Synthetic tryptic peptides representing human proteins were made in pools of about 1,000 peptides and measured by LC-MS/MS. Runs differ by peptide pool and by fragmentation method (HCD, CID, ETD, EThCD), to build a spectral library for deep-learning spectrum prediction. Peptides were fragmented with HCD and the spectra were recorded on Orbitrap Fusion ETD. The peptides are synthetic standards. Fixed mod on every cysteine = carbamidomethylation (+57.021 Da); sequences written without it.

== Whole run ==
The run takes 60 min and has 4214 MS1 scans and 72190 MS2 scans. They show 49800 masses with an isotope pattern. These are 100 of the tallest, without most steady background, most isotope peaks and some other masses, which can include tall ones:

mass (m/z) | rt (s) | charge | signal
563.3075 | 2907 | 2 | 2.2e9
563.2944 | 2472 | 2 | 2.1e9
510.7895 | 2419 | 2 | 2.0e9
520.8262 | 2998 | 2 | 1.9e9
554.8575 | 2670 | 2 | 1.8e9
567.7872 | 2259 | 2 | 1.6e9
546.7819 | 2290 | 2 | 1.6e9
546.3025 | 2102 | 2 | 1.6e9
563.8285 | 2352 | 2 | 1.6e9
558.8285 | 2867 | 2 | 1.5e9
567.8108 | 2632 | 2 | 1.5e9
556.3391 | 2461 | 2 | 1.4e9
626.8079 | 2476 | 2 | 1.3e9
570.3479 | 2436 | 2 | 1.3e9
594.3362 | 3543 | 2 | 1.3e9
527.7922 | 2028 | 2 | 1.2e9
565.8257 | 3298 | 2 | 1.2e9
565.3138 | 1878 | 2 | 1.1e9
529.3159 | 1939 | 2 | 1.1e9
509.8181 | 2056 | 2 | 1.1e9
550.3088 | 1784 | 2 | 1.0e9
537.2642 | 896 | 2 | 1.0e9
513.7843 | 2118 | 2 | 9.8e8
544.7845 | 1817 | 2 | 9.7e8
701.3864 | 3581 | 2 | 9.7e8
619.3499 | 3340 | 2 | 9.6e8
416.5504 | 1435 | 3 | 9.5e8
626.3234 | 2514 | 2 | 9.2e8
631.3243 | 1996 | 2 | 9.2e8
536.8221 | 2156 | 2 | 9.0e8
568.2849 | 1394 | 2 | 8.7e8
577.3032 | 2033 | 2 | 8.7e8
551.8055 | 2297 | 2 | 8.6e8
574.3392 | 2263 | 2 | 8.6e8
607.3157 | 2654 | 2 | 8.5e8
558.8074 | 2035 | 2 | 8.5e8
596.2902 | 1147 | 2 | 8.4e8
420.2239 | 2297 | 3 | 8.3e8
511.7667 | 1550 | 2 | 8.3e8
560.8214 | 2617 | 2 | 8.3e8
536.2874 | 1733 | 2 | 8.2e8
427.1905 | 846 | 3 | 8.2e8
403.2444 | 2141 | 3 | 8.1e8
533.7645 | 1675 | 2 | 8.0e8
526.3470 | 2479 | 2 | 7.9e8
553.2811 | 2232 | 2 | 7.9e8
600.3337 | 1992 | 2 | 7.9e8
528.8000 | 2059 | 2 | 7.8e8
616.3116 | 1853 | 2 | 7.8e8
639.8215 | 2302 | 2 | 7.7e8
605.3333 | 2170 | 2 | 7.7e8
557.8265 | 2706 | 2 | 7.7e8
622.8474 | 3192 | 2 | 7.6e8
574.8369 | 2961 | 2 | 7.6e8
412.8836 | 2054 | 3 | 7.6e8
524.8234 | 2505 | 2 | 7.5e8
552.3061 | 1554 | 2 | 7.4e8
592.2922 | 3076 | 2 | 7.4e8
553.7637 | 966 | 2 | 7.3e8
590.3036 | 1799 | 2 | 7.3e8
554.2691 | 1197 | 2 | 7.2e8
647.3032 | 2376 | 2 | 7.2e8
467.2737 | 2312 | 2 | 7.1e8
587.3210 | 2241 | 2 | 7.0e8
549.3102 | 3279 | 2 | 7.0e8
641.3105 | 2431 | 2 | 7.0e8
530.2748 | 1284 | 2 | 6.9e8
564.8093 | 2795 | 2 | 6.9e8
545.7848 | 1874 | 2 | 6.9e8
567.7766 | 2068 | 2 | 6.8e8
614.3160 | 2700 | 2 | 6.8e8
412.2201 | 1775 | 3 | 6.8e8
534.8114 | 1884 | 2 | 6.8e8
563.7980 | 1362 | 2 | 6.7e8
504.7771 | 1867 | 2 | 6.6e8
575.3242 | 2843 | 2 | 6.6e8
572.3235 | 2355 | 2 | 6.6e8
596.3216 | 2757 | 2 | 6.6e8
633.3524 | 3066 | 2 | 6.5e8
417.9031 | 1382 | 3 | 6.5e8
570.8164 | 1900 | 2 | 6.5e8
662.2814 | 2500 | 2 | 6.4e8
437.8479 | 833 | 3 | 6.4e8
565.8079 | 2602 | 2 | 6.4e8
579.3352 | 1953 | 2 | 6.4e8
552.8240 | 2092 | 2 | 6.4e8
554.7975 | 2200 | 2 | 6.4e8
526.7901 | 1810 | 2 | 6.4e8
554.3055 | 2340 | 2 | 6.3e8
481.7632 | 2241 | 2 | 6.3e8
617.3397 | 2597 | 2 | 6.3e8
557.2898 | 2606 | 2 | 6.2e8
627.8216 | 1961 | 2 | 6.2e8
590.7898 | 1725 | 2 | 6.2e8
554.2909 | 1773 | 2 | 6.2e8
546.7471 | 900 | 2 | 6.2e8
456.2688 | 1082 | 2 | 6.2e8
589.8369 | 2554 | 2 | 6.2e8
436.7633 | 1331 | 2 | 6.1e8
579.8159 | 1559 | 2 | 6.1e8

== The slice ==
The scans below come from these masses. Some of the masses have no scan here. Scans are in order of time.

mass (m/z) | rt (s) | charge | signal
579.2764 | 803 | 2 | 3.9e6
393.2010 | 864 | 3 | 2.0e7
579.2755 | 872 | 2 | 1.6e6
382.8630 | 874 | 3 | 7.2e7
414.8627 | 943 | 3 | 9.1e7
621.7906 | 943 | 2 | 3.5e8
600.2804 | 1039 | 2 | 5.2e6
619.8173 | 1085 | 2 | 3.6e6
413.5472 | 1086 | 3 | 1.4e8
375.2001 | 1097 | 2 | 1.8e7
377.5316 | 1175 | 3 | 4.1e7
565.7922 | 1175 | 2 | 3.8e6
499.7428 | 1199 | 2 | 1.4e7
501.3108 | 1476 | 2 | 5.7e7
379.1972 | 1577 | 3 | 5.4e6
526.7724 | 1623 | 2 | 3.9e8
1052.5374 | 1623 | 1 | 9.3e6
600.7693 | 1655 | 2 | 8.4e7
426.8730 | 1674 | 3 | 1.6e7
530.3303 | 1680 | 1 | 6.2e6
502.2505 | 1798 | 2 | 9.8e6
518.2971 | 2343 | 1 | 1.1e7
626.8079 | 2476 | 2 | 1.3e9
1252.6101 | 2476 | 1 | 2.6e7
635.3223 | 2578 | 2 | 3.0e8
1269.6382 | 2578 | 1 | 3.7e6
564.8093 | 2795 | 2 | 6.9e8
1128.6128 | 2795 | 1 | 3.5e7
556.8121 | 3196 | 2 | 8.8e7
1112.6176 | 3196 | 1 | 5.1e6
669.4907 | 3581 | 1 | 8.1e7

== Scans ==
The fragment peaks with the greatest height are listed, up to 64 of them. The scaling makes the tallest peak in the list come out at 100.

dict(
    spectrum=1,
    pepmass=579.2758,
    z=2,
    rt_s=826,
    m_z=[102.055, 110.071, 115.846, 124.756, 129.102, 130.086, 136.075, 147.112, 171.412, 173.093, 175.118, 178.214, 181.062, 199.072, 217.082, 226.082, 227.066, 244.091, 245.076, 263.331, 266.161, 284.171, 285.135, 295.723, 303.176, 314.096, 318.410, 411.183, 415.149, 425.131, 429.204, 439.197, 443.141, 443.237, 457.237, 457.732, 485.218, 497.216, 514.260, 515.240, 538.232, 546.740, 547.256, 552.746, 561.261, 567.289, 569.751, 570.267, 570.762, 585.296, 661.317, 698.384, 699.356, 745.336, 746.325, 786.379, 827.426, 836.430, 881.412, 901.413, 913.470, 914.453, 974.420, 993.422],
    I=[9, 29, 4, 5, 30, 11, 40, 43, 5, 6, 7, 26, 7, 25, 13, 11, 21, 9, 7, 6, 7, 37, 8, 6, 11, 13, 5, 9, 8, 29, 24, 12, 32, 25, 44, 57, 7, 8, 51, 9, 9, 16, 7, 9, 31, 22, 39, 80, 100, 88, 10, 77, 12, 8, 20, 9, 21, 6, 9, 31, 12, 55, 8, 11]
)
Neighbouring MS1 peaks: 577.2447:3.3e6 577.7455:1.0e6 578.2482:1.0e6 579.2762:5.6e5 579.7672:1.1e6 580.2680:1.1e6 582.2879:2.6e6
Assignments:
  147.112 y1
  284.171 y2
  514.260 y4
  585.296 y5
  698.384 y6
  827.426 y7
  914.453 y8
  457.732 y8 2+
  244.091 b2
  745.336 b7
  129.102 y1-H2O
  130.086 y1-NH3
  266.161 y2-H2O
  567.289 y5-H2O
  226.082 b2-H2O
  227.066 b2-NH3
  314.096 b3-NH3
  443.141 b4-NH3
  993.422 b9-H2O
  102.055 a1
  570.267 precursor-H2O 2+
  570.762 precursor-NH3 2+
  173.093 internal AT
  199.072 internal SE-H2O
  217.082 internal SE
  439.197 internal ATEH
  110.071 immonium H
Plausible peptides:
- ENSELATEHK (very high, 99%)

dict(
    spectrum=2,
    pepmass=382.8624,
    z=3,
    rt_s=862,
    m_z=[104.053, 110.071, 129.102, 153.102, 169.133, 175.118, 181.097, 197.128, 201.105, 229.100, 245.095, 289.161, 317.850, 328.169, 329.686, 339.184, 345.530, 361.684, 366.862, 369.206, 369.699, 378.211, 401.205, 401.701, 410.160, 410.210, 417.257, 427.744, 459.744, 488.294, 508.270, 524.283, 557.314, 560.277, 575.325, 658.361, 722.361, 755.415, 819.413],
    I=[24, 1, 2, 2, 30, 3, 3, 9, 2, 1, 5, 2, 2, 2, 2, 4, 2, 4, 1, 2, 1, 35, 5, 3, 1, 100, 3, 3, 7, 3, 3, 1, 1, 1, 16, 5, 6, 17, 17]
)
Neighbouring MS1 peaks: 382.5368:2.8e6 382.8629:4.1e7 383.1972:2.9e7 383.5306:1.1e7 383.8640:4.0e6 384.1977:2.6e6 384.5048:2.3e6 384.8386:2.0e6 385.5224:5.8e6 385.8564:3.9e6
Assignments:
  175.118 y1
  289.161 y2
  417.257 y3
  488.294 y4
  575.325 y5
  722.361 y6
  361.684 y6 2+
  819.413 y7
  410.210 y7 2+
  459.744 y8 2+
  508.270 y9 2+
  339.184 y9 3+
  229.100 b2
  328.169 b3
  557.314 y5-H2O
  658.361 y6-CH4SO
  329.686 y6-CH4SO 2+
  755.415 y7-CH4SO
  378.211 y7-CH4SO 2+
  401.205 y7-H2O 2+
  401.701 y7-NH3 2+
  427.744 y8-CH4SO 2+
  201.105 a2
  169.133 internal PV-CO
  197.128 internal PV
  245.095 internal PM[+15.9949]
  104.053 immonium M
Plausible peptides:
- MPVPM[+15.9949]SAKNR (very high, 99%)

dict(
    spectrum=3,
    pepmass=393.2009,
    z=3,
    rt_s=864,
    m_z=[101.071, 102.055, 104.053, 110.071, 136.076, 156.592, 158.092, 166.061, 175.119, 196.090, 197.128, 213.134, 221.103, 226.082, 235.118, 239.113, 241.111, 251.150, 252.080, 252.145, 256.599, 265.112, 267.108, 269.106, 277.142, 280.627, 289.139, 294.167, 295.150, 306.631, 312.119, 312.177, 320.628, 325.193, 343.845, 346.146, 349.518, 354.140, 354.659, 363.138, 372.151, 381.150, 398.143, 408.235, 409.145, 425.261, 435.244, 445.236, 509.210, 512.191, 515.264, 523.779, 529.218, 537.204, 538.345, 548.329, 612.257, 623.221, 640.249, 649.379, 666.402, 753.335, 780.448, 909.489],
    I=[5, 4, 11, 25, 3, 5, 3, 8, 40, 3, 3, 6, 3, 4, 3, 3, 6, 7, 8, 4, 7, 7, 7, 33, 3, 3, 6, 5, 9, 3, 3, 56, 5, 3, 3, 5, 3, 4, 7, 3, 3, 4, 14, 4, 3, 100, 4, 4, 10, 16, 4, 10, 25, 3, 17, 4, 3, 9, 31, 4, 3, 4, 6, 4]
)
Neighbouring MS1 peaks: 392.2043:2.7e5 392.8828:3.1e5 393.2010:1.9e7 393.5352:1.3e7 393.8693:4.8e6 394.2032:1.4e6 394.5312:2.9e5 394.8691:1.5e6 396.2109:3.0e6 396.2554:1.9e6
Assignments:
  175.119 y1
  312.177 y2
  156.592 y2 2+
  425.261 y3
  213.134 y3 2+
  538.345 y4
  666.402 y5
  780.448 y6
  909.489 y7
  523.779 y8 2+
  349.518 y8 3+
  269.106 b2
  512.191 b4
  256.599 b4 2+
  640.249 b5
  320.628 b5 2+
  753.335 b6
  158.092 y1-NH3
  294.167 y2-H2O
  295.150 y2-NH3
  408.235 y3-NH3
  649.379 y5-NH3
  325.193 y5-NH3 2+
  515.264 y8-NH3 2+
  623.221 b5-NH3
  312.119 b5-NH3 2+
  241.111 a2
  612.257 a5
  239.113 internal HE-CO
  251.150 internal IH
  267.108 internal HE
  354.140 internal ENQ-H2O
  363.138 internal HEN-H2O
  372.151 internal ENQ
  381.150 internal HEN
  509.210 internal HENQ
  101.071 immonium Q
  102.055 immonium E
  104.053 immonium M
  110.071 immonium H
Plausible peptides:
- MHENQIIHR (very high, 99%)

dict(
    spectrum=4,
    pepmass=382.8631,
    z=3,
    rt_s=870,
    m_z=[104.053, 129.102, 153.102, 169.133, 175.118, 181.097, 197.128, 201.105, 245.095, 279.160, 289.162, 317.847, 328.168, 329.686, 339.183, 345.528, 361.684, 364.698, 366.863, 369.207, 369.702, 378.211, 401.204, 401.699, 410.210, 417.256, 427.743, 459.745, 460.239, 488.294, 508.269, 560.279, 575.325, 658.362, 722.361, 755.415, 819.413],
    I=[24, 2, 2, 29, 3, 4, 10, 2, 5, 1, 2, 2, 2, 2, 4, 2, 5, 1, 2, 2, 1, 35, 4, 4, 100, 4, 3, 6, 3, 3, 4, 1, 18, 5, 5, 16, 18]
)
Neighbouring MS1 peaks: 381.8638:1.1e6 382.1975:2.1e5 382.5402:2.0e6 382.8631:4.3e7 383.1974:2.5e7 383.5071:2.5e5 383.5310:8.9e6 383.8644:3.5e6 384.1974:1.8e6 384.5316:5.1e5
Same precursor as scan 2 and at about the same time. The peaks in common include scan 2's y5, y6, y6 2+, y7, y7 2+, y8 2+, y9 2+ and y9 3+.
Assignments:
  175.118 y1
  289.162 y2
  417.256 y3
  488.294 y4
  575.325 y5
  722.361 y6
  361.684 y6 2+
  819.413 y7
  410.210 y7 2+
  459.745 y8 2+
  508.269 y9 2+
  339.183 y9 3+
  328.168 b3
  279.160 y5-H2O 2+
  658.362 y6-CH4SO
  329.686 y6-CH4SO 2+
  755.415 y7-CH4SO
  378.211 y7-CH4SO 2+
  401.204 y7-H2O 2+
  401.699 y7-NH3 2+
  427.743 y8-CH4SO 2+
  201.105 a2
  169.133 internal PV-CO
  197.128 internal PV
  245.095 internal PM[+15.9949]
  104.053 immonium M
  460.239 y8 2+ 13C
Plausible peptides:
- MPVPM[+15.9949]SAKNR (very high, 99%)

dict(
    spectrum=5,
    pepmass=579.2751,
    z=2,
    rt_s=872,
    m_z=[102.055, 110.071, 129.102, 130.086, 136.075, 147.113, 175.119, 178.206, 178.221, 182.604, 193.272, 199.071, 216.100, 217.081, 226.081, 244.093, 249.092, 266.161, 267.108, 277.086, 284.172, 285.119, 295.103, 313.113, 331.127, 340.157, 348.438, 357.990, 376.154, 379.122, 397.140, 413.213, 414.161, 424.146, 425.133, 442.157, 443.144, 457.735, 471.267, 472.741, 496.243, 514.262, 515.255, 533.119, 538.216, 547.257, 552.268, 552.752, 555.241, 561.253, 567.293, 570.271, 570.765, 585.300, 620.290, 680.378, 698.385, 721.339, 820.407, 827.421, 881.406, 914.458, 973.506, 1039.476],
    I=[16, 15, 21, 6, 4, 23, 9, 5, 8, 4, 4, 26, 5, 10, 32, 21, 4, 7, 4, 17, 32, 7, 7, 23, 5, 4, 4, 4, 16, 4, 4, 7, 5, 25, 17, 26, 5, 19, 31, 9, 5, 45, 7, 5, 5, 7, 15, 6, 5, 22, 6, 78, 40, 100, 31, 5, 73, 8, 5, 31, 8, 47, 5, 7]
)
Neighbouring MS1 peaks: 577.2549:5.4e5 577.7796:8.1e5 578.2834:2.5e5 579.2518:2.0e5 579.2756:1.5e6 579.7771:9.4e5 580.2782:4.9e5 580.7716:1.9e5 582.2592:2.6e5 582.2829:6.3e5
The same precursor as scan 1. The peaks in common include that scan's y1, y2, y4, y5, y6, y7, y8 and y8 2+.
Assignments:
  147.113 y1
  284.172 y2
  413.213 y3
  514.262 y4
  585.300 y5
  698.385 y6
  827.421 y7
  914.458 y8
  457.735 y8 2+
  244.093 b2
  331.127 b3
  129.102 y1-H2O
  130.086 y1-NH3
  266.161 y2-H2O
  567.293 y5-H2O
  680.378 y6-H2O
  226.081 b2-H2O
  313.113 b3-H2O
  442.157 b4-H2O
  443.144 b4-NH3
  555.241 b5-H2O
  102.055 a1
  216.100 a2
  570.271 precursor-H2O 2+
  570.765 precursor-NH3 2+
  199.071 internal SE-H2O
  217.081 internal SE
  267.108 internal EH
  110.071 immonium H
Plausible peptides:
- ENSELATEHK (very high, 99%)

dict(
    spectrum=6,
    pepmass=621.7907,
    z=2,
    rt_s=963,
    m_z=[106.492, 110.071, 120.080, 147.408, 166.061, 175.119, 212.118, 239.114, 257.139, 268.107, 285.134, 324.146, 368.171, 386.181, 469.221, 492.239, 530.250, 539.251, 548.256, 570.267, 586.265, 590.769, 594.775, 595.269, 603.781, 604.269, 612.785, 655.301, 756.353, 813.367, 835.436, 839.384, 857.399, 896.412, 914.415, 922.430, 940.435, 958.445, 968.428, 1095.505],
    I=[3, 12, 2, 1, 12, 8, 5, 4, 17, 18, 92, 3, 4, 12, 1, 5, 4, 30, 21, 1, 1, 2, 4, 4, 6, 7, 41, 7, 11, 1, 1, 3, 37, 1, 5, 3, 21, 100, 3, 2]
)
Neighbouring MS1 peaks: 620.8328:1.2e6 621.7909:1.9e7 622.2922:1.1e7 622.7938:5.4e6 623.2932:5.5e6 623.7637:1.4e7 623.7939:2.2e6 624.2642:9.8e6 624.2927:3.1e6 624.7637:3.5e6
Assignments:
  175.119 y1
  492.239 y4
  655.301 y5
  756.353 y6
  857.399 y7
  958.445 y8
  1095.505 y9
  548.256 y9 2+
  285.134 b2
  386.181 b3
  839.384 y7-H2O
  940.435 y8-H2O
  539.251 y9-H2O 2+
  368.171 b3-H2O
  469.221 b4-H2O
  570.267 b5-H2O
  257.139 a2
  612.785 precursor-H2O 2+
  239.114 internal HT
  110.071 immonium H
  120.080 immonium F
Plausible peptides:
- FHTTTYSTER (very high, 99%)

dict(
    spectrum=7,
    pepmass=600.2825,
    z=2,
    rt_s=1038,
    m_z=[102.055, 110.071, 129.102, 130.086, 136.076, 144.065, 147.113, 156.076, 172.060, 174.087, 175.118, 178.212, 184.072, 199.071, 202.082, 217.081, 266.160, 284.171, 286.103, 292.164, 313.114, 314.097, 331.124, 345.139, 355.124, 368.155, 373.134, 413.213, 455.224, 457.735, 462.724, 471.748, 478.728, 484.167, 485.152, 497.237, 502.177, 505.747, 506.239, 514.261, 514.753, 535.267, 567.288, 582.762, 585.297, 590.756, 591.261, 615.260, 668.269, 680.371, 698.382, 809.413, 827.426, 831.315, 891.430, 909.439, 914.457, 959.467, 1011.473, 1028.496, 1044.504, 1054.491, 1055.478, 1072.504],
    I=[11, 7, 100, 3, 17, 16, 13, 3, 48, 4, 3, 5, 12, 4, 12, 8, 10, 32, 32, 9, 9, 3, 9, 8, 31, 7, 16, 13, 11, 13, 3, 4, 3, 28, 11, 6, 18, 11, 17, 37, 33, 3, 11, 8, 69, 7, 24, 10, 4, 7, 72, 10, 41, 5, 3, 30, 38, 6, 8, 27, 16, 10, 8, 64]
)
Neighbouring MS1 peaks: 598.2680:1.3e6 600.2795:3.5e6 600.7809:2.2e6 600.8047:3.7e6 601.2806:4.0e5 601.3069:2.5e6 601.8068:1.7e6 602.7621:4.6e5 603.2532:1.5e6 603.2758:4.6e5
Against scan 1, this peptide measures about 42.01 Da heavier. Shared peaks include scan 1's y1, y2, y4, y5, y6, y7, y8 and y8 2+. Shifted by that mass: scan 1's b2 to 286.103.
Assignments:
  147.113 y1
  284.171 y2
  413.213 y3
  514.261 y4
  585.297 y5
  698.382 y6
  827.426 y7
  914.457 y8
  457.735 y8 2+
  1028.496 y9
  514.753 y9 2+
  172.060 b1
  286.103 b2
  373.134 b3
  502.177 b4
  615.260 b5
  129.102 y1-H2O
  130.086 y1-NH3
  266.160 y2-H2O
  497.237 y4-NH3
  567.288 y5-H2O
  680.371 y6-H2O
  809.413 y7-H2O
  1011.473 y9-NH3
  505.747 y9-H2O 2+
  506.239 y9-NH3 2+
  355.124 b3-H2O
  484.167 b4-H2O
  485.152 b4-NH3
  144.065 a1
  345.139 a3
  174.087 internal NS-CO
  184.072 internal NS-H2O
  199.071 internal SE-H2O
  202.082 internal NS
  217.081 internal SE
  313.114 internal NSE-H2O
  331.124 internal NSE
  368.155 internal TEH
  102.055 immonium E
  110.071 immonium H
Plausible peptides:
- [+42.0106]-ENSELATEHK (high, 90%)

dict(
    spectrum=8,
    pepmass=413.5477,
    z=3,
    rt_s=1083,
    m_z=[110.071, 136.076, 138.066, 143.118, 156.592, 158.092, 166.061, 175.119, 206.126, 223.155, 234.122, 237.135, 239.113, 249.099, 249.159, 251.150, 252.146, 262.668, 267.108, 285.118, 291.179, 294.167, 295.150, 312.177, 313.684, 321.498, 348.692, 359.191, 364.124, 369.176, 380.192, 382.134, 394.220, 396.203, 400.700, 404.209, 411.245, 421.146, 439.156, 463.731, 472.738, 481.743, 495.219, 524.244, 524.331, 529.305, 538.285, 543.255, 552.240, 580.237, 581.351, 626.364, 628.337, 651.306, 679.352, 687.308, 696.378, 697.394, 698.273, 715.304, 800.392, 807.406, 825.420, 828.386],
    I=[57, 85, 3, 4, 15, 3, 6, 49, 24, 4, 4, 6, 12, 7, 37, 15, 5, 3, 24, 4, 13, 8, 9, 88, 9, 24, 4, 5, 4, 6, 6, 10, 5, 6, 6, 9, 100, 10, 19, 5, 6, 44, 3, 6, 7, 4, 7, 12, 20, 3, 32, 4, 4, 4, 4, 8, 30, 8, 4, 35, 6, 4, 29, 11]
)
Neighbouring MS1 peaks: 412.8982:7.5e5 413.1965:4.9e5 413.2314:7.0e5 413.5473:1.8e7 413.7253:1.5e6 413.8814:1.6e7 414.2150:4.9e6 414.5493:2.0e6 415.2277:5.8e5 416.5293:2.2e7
Assignments:
  175.119 y1
  312.177 y2
  156.592 y2 2+
  411.245 y3
  206.126 y3 2+
  524.331 y4
  262.668 y4 2+
  581.351 y5
  291.179 y5 2+
  696.378 y6
  348.692 y6 2+
  825.420 y7
  481.743 y8 2+
  321.498 y8 3+
  538.285 y9 2+
  359.191 y9 3+
  543.255 b4
  715.304 b6
  828.386 b7
  158.092 y1-NH3
  294.167 y2-H2O
  295.150 y2-NH3
  394.220 y3-NH3
  679.352 y6-NH3
  807.406 y7-H2O
  404.209 y7-H2O 2+
  472.738 y8-H2O 2+
  396.203 b3-H2O
  698.273 b6-NH3
  524.244 b9-NH3 2+
  249.159 a2
  687.308 a6
  800.392 a7
  223.155 internal LH-CO
  237.135 internal VH
  239.113 internal HE-CO
  249.099 internal HE-H2O
  251.150 internal LH
  267.108 internal HE
  364.124 internal HEN[+0.9840]-H2O
  380.192 internal LHE
  382.134 internal HEN[+0.9840]
  439.156 internal HEN[+0.9840]G
  495.219 internal LHEN[+0.9840]
  110.071 immonium H
  136.076 immonium Y
Plausible peptides:
- YLHEN[+0.9840]GIVHR (very high, 99%)

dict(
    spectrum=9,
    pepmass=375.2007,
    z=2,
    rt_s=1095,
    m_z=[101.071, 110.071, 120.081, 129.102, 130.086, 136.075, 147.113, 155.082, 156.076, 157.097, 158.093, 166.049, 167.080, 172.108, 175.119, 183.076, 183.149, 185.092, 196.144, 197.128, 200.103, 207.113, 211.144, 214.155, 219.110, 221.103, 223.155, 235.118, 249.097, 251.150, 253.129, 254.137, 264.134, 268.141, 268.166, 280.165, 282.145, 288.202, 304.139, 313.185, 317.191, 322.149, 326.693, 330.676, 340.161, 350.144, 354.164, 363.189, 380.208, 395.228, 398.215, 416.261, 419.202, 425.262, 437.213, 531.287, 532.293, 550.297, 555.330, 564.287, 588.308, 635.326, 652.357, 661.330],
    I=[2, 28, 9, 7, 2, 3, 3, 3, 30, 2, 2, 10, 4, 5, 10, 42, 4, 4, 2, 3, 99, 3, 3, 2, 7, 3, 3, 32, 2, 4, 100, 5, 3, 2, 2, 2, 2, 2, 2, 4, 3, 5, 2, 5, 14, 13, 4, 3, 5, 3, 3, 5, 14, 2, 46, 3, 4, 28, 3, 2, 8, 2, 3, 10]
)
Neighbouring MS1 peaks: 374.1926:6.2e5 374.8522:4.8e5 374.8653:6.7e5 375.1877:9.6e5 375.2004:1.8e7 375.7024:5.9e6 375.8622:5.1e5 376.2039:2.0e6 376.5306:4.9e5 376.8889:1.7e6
Assignments:
  156.076 y1
  253.129 y2
  340.161 y3
  437.213 y4
  219.110 y4 2+
  550.297 y5
  200.103 b2
  313.185 b3
  235.118 y2-H2O
  322.149 y3-H2O
  419.202 y4-H2O
  661.330 y6-NH3
  330.676 y6-H2O 2+
  183.076 b2-NH3
  172.108 a2
  157.097 internal PS-CO
  167.080 internal PS-H2O
  183.149 internal LP-CO
  185.092 internal PS
  211.144 internal LP
  264.134 internal PSP-H2O
  282.145 internal PSP
  395.228 internal LPSP
  101.071 immonium Q
  110.071 immonium H
  254.137 y2 13C
Plausible peptides:
- AQLPSPH (very high, 99%)

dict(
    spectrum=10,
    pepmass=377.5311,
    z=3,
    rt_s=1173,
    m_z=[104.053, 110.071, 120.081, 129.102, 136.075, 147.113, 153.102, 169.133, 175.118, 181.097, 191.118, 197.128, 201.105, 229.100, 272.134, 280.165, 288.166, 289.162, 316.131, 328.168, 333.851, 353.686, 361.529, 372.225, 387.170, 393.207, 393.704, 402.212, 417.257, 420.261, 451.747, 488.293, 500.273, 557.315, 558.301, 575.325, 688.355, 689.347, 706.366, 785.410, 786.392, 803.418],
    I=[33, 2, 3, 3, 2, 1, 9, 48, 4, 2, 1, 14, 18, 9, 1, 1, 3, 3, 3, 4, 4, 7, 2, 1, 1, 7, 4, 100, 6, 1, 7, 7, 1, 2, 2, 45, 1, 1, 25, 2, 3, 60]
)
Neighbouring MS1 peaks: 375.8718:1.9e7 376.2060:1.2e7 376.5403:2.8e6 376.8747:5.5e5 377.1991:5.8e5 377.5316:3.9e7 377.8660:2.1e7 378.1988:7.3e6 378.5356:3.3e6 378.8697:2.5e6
Compared with scan 2, the neutral mass is about 15.99 Da lighter. The peaks in common include that scan's b2, b3, y1, y2, y3, y4 and y5. Moved by the same mass, divided by the ion's charge: scan 2's y6 to 706.366, y6 2+ to 353.686, y7 to 803.418, y7 2+ to 402.212, y8 2+ to 451.747.
Assignments:
  175.118 y1
  289.162 y2
  417.257 y3
  488.293 y4
  575.325 y5
  288.166 y5 2+
  706.366 y6
  353.686 y6 2+
  803.418 y7
  402.212 y7 2+
  451.747 y8 2+
  500.273 y9 2+
  333.851 y9 3+
  229.100 b2
  328.168 b3
  272.134 y2-NH3
  557.315 y5-H2O
  558.301 y5-NH3
  688.355 y6-H2O
  785.410 y7-H2O
  786.392 y7-NH3
  393.207 y7-H2O 2+
  393.704 y7-NH3 2+
  201.105 a2
  169.133 internal PV-CO
  197.128 internal PV
  316.131 internal PMS
  387.170 internal PMSA
  104.053 immonium M
Plausible peptides:
- MPVPMSAKNR (very high, 99%)

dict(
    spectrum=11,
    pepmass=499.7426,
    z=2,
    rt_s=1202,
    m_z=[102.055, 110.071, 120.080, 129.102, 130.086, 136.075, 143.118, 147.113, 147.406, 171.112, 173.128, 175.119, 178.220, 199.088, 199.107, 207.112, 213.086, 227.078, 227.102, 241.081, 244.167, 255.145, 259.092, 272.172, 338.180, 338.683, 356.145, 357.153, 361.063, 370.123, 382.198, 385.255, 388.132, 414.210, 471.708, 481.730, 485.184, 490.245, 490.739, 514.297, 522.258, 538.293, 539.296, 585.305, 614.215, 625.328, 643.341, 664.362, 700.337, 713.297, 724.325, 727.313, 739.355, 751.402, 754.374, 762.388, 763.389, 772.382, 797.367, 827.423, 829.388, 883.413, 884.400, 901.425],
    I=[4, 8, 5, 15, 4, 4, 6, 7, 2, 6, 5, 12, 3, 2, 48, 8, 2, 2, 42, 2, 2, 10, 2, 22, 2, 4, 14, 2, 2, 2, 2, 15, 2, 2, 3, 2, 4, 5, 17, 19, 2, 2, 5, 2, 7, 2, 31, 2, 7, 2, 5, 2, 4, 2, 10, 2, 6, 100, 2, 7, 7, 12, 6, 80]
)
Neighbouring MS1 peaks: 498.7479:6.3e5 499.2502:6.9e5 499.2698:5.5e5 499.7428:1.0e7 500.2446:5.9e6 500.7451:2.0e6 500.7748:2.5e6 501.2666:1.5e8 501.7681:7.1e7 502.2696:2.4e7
Assignments:
  175.119 y1
  272.172 y2
  385.255 y3
  514.297 y4
  643.341 y5
  772.382 y6
  901.425 y7
  227.102 b2
  356.145 b3
  485.184 b4
  727.313 b6
  255.145 y2-NH3
  625.328 y5-H2O
  754.374 y6-H2O
  883.413 y7-H2O
  884.400 y7-NH3
  199.107 a2
  490.739 precursor-H2O 2+
  241.081 internal EE-H2O
  259.092 internal EE
  370.123 internal EEE-H2O
  388.132 internal EEE
  102.055 immonium E
  357.153 b3 13C
Plausible peptides:
- PEEEEIPR (very high, 99%)

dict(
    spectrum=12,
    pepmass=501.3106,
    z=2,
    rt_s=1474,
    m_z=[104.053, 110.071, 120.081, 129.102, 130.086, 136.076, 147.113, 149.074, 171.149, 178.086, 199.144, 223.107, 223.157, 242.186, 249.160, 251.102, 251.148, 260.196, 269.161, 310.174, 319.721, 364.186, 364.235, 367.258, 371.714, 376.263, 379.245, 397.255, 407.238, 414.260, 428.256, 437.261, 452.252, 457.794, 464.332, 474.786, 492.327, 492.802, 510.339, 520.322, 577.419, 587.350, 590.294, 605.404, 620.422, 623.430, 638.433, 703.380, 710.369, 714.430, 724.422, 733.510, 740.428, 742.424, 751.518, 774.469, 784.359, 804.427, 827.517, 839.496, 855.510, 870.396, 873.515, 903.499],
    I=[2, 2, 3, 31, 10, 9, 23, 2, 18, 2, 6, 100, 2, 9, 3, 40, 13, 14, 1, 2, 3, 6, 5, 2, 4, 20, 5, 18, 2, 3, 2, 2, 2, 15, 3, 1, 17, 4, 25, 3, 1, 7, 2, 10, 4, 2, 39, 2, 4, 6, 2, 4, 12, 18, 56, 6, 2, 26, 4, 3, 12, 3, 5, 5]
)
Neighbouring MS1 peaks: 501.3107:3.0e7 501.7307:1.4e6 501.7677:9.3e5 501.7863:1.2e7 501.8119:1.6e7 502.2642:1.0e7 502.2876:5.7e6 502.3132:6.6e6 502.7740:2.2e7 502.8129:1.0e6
Assignments:
  147.113 y1
  260.196 y2
  397.255 y3
  510.339 y4
  638.433 y5
  319.721 y5 2+
  751.518 y6
  376.263 y6 2+
  457.794 y7 2+
  251.102 b2
  364.186 b3
  742.424 b6
  371.714 b6 2+
  855.510 b7
  428.256 b7 2+
  129.102 y1-H2O
  130.086 y1-NH3
  242.186 y2-H2O
  379.245 y3-H2O
  492.327 y4-H2O
  587.350 b5-H2O
  223.107 a2
  714.430 a6
  827.517 a7
  223.157 internal IH-CO
  251.148 internal IH
  364.235 internal IHL
  110.071 immonium H
  136.076 immonium Y
Plausible peptides:
- SYLKIHLK (very high, 99%)

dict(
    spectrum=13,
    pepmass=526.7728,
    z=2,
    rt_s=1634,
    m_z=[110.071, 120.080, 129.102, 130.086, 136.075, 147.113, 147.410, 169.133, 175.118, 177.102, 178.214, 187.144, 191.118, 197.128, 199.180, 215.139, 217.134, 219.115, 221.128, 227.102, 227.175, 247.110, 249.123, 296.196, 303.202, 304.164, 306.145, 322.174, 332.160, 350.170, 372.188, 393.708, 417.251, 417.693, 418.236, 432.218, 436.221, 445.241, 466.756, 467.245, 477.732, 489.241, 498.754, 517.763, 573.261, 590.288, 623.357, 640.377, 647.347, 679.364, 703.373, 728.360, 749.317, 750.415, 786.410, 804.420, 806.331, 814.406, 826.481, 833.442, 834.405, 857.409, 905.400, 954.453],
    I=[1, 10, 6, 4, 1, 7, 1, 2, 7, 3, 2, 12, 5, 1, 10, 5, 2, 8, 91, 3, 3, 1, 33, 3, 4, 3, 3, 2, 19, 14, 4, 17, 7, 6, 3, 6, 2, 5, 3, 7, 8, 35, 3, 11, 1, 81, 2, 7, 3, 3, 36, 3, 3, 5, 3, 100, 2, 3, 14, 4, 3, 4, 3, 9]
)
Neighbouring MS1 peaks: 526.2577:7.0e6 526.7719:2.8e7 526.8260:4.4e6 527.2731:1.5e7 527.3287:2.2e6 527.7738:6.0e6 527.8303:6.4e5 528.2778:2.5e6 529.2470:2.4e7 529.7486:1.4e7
Assignments:
  175.118 y1
  304.164 y2
  432.218 y4
  489.241 y5
  590.288 y6
  703.373 y7
  804.420 y8
  249.123 b2
  350.170 b3
  573.261 y6-NH3
  786.410 y8-H2O
  393.708 y8-H2O 2+
  467.245 y9-H2O 2+
  332.160 b3-H2O
  445.241 b4-H2O
  221.128 a2
  322.174 a3
  517.763 precursor-H2O 2+
  187.144 internal TI-CO
  197.128 internal TI-H2O
  215.139 internal TI
  120.080 immonium F
Plausible peptides:
- TFTITGGAER (very high, 99%)

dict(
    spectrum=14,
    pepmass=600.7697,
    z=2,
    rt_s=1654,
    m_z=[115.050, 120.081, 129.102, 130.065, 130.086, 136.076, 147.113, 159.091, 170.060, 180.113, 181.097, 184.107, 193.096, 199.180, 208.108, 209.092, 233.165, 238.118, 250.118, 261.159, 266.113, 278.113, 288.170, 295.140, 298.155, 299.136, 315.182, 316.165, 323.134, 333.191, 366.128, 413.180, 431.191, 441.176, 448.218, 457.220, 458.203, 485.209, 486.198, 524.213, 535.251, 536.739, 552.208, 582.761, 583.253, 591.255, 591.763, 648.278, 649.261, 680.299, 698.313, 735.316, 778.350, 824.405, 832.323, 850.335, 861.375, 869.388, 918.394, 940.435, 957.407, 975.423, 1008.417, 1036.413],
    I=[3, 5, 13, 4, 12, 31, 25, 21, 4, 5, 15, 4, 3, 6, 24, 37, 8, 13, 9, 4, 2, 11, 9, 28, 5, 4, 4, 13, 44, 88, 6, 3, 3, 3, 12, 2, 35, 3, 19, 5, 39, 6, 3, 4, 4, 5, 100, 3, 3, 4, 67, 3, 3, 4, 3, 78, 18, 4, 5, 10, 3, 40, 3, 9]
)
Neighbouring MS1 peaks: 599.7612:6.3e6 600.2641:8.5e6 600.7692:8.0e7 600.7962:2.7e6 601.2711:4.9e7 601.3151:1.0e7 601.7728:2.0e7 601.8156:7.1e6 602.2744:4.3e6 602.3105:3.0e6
Assignments:
  147.113 y1
  333.191 y2
  448.218 y3
  535.251 y4
  698.313 y5
  861.375 y6
  431.191 y6 2+
  918.394 y7
  975.423 y8
  536.739 y9 2+
  129.102 y1-H2O
  130.086 y1-NH3
  315.182 y2-H2O
  316.165 y2-NH3
  680.299 y5-H2O
  957.407 y8-H2O
  208.108 b2-H2O
  209.092 b2-NH3
  266.113 b3-NH3
  323.134 b4-NH3
  485.209 b5-H2O
  486.198 b5-NH3
  648.278 b6-H2O
  649.261 b6-NH3
  850.335 b8-H2O
  1036.413 b9-H2O
  591.763 precursor-H2O 2+
  115.050 internal GG
  278.113 internal GGY
  366.128 internal YSD
  441.176 internal GGYY
  552.208 internal YSDW
  136.076 immonium Y
  159.091 immonium W
Plausible peptides:
- QPGGYYSDWK (very high, 99%)

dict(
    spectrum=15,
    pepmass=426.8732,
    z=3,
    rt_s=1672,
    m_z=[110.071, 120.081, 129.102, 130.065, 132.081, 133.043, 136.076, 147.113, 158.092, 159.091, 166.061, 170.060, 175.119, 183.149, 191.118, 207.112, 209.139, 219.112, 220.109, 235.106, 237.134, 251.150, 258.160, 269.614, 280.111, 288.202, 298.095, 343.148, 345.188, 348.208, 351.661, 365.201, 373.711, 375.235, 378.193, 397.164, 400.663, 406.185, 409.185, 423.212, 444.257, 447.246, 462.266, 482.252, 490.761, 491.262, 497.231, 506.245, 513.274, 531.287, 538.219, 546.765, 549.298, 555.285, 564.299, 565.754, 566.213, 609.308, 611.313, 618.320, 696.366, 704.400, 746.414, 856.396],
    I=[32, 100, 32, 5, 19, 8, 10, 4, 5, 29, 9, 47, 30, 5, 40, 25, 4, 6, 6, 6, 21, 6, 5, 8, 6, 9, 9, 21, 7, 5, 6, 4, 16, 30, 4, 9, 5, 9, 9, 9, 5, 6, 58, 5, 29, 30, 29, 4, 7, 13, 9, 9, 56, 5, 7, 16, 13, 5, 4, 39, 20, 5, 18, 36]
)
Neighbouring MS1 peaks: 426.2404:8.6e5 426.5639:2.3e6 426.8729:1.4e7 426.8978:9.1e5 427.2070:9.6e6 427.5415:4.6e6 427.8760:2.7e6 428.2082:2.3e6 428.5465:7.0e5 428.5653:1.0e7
Assignments:
  175.119 y1
  288.202 y2
  375.235 y3
  462.266 y4
  549.298 y5
  696.366 y6
  856.396 y7
  497.231 y8 2+
  546.765 y9 2+
  423.212 b3
  158.092 y1-NH3
  444.257 y4-H2O
  531.287 y5-H2O
  258.160 a2
  207.112 internal FS-CO
  209.139 internal VH-CO
  235.106 internal FS
  237.134 internal VH
  298.095 internal HC
  397.164 internal VHC
  110.071 immonium H
  120.081 immonium F
  133.043 immonium C(cam)
  159.091 immonium W
Plausible peptides:
- WVHCFSSSLR (very high, 99%)

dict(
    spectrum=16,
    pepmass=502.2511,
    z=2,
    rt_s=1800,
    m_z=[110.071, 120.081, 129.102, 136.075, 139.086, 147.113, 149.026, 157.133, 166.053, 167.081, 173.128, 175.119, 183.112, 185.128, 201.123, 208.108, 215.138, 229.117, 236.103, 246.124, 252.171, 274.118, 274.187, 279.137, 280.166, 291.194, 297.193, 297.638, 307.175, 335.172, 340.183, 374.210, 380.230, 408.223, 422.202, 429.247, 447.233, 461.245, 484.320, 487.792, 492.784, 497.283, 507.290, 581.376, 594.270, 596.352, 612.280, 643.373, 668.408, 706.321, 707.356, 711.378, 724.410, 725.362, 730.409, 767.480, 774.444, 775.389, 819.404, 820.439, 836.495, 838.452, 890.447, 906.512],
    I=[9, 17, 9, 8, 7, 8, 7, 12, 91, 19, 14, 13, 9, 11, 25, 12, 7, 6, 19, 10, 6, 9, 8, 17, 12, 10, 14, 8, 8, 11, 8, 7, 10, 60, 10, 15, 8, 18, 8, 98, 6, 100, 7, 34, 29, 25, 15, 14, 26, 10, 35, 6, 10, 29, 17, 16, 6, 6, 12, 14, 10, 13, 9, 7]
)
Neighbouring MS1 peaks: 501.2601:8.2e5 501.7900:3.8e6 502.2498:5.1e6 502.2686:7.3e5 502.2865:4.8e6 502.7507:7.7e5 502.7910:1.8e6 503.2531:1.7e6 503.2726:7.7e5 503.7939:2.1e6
Assignments: none
Plausible peptides: not identified

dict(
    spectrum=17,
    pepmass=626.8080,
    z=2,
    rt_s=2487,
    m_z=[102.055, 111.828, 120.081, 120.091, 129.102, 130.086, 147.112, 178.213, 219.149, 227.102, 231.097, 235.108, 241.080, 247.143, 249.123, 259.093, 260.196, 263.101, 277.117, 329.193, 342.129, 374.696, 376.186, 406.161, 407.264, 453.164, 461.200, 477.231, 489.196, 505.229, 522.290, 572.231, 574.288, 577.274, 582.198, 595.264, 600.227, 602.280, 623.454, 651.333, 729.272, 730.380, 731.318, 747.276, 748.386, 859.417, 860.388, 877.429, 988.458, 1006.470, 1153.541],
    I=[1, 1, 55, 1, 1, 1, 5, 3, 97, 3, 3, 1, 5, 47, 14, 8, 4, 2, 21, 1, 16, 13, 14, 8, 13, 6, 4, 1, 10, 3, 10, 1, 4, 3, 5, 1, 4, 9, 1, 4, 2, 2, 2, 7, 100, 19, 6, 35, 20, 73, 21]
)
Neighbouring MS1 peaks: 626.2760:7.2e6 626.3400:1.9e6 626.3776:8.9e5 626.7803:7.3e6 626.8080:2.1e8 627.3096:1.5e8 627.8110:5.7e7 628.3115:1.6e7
Assignments:
  147.112 y1
  260.196 y2
  407.264 y3
  522.290 y4
  651.333 y5
  748.386 y6
  374.696 y6 2+
  877.429 y7
  1006.470 y8
  1153.541 y9
  577.274 y9 2+
  247.143 b2
  376.186 b3
  505.229 b4
  602.280 b5
  731.318 b6
  129.102 y1-H2O
  130.086 y1-NH3
  730.380 y6-H2O
  859.417 y7-H2O
  988.458 y8-H2O
  219.149 a2
  477.231 a4
  574.288 a5
  227.102 internal EP
  231.097 internal EE-CO
  235.108 internal DF-CO
  241.080 internal EE-H2O
  249.123 internal FE-CO
  259.093 internal EE
  263.101 internal DF
  277.117 internal FE
  342.129 internal PED
  406.161 internal FEE
  489.196 internal PEDF
  102.055 immonium E
  120.081 immonium F
Plausible peptides:
- VFEEPEDFLK (very high, 99%)

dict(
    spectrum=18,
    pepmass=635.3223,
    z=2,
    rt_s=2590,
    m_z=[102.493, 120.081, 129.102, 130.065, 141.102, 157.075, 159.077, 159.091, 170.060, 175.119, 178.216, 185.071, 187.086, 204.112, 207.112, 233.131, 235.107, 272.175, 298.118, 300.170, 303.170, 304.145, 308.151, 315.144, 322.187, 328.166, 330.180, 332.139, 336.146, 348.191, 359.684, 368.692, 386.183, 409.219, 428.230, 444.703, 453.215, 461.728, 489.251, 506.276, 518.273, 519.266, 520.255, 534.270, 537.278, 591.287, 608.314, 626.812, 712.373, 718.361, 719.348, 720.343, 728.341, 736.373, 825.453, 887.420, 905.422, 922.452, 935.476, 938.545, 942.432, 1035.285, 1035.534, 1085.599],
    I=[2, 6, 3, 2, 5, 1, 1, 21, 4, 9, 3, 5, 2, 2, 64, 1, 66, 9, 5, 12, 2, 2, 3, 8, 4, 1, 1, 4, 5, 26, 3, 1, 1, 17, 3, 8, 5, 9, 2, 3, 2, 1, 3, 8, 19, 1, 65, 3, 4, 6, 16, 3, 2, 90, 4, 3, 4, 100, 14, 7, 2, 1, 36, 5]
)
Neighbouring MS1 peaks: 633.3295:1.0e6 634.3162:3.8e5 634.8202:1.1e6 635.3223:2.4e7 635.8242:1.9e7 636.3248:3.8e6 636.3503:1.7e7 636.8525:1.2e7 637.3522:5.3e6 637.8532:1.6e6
Assignments:
  175.119 y1
  322.187 y2
  409.219 y3
  537.278 y4
  608.314 y5
  736.373 y6
  368.692 y6 2+
  922.452 y7
  461.728 y7 2+
  1035.534 y8
  518.273 y8 2+
  235.107 b2
  348.191 b3
  534.270 b4
  519.266 y4-H2O
  520.255 y4-NH3
  591.287 y5-NH3
  718.361 y6-H2O
  719.348 y6-NH3
  359.684 y6-H2O 2+
  905.422 y7-NH3
  453.215 y7-NH3 2+
  330.180 b3-H2O
  207.112 a2
  506.276 a4
  626.812 precursor-NH3 2+
  272.175 internal LW-CO
  300.170 internal LW
  315.144 internal WQ
  328.166 internal QAQ
  386.183 internal WQA
  428.230 internal LWQ
  120.081 immonium F
  159.091 immonium W
  720.343 y6-NH3 13C
Plausible peptides:
- SFLWQAQSFR (very high, 99%)

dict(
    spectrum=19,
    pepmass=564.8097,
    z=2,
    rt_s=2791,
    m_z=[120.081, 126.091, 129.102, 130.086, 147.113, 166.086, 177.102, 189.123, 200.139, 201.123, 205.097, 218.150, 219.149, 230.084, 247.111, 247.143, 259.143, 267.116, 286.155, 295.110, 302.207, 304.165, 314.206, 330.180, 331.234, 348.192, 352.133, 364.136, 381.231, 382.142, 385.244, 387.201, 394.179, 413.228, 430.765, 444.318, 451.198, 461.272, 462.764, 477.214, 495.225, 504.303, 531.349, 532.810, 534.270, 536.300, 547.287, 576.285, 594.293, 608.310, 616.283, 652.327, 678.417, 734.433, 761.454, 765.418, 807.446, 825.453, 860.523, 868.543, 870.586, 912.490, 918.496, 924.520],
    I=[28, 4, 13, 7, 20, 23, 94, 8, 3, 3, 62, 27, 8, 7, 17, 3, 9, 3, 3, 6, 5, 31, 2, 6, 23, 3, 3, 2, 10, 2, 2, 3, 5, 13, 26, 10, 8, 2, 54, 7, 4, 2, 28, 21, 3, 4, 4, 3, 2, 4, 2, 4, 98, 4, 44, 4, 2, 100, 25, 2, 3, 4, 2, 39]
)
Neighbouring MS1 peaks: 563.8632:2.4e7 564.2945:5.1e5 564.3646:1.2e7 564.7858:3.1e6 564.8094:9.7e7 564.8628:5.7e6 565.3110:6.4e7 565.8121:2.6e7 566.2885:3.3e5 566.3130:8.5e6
Assignments:
  147.113 y1
  218.150 y2
  331.234 y3
  444.318 y4
  531.349 y5
  678.417 y6
  825.453 y7
  413.228 y7 2+
  924.520 y8
  462.764 y8 2+
  536.300 y9 2+
  205.097 b2
  304.165 b3
  451.198 b4
  129.102 y1-H2O
  130.086 y1-NH3
  200.139 y2-H2O
  201.123 y2-NH3
  314.206 y3-NH3
  761.454 y7-CH4SO
  807.446 y7-H2O
  381.231 y7-CH4SO 2+
  860.523 y8-CH4SO
  430.765 y8-CH4SO 2+
  504.303 y9-CH4SO 2+
  286.155 b3-H2O
  387.201 b4-CH4SO
  534.270 b5-CH4SO
  918.496 b9-CH4SO
  177.102 a2
  532.810 precursor-CH4SO 2+
  219.149 internal FV-CO
  247.111 internal VM[+15.9949]
  247.143 internal FV
  267.116 internal M[+15.9949]F-CO
  295.110 internal M[+15.9949]F
  330.180 internal FSI-H2O
  348.192 internal FSI
  364.136 internal M[+15.9949]FS-H2O
  382.142 internal M[+15.9949]FS
  385.244 internal SILA
  394.179 internal FVM[+15.9949]
  461.272 internal FSIL
  495.225 internal M[+15.9949]FSI
  120.081 immonium F
Plausible peptides:
- GFVM[+15.9949]FSILAK (very high, 99%)

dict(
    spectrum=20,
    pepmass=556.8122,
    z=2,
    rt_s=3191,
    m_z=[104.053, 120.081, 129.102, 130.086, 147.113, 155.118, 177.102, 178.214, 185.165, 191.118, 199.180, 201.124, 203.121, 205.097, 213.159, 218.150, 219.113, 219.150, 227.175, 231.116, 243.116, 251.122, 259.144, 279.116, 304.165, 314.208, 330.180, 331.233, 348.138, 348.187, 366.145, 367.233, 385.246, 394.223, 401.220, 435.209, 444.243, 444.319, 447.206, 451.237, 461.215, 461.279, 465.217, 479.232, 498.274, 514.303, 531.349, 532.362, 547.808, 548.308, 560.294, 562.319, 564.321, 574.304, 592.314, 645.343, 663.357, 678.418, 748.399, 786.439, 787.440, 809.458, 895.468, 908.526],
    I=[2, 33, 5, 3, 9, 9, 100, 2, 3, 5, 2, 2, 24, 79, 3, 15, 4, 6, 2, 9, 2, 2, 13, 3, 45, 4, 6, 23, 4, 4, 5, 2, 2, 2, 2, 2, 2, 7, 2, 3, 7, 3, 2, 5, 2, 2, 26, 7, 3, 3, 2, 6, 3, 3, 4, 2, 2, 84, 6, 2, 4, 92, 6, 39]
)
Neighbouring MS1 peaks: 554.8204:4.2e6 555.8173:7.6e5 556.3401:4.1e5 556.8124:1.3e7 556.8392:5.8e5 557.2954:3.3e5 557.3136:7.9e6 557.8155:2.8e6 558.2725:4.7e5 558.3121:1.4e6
Against scan 19, this peptide measures about 16.00 Da lighter. Recurring here: scan 19's b2, b3, y1, y2, y3, y4, y5 and y6. Moved by the same mass: scan 19's b4 to 435.209, y7 to 809.458, y8 to 908.526.
Assignments:
  147.113 y1
  218.150 y2
  331.233 y3
  444.319 y4
  531.349 y5
  678.418 y6
  809.458 y7
  908.526 y8
  205.097 b2
  304.165 b3
  435.209 b4
  895.468 b8
  129.102 y1-H2O
  130.086 y1-NH3
  201.124 y2-NH3
  314.208 y3-NH3
  177.102 a2
  547.808 precursor-H2O 2+
  199.180 internal IL-CO
  203.121 internal VM-CO
  227.175 internal IL
  231.116 internal VM
  251.122 internal MF-CO
  279.116 internal MF
  330.180 internal FSI-H2O
  348.138 internal MFS-H2O
  348.187 internal FSI
  366.145 internal MFS
  385.246 internal SILA
  461.279 internal FSIL
  465.217 internal VMFS
  479.232 internal MFSI
  104.053 immonium M
  120.081 immonium F
  219.150 y2 13C
  532.362 y5 13C
  548.308 precursor-H2O 2+ 13C
Plausible peptides:
- GFVMFSILAK (very high, 99%)

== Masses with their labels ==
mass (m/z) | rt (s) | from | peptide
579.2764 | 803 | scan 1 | ENSELATEHK
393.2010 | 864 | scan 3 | MHENQIIHR
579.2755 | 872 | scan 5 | ENSELATEHK
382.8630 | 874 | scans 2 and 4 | MPVPM[+15.9949]SAKNR
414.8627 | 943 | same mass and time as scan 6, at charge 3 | FHTTTYSTER
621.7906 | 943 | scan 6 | FHTTTYSTER
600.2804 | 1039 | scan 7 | [+42.0106]-ENSELATEHK
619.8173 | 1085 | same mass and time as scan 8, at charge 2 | YLHEN[+0.9840]GIVHR
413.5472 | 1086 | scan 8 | YLHEN[+0.9840]GIVHR
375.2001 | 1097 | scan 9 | AQLPSPH
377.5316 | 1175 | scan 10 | MPVPMSAKNR
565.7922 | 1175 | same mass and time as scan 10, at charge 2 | MPVPMSAKNR
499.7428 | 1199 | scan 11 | PEEEEIPR
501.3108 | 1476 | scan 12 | SYLKIHLK
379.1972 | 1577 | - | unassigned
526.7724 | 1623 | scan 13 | TFTITGGAER
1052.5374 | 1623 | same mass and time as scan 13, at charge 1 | TFTITGGAER
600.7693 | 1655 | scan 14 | QPGGYYSDWK
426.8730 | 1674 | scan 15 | WVHCFSSSLR
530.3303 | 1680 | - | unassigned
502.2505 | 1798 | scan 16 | unassigned
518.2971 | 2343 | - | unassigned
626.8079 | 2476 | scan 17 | VFEEPEDFLK
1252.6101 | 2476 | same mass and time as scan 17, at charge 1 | VFEEPEDFLK
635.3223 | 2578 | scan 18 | SFLWQAQSFR
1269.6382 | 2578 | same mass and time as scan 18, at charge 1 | SFLWQAQSFR
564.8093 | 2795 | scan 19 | GFVM[+15.9949]FSILAK
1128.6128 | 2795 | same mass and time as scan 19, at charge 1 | GFVM[+15.9949]FSILAK
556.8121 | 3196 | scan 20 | GFVMFSILAK
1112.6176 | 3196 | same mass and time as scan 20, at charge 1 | GFVMFSILAK
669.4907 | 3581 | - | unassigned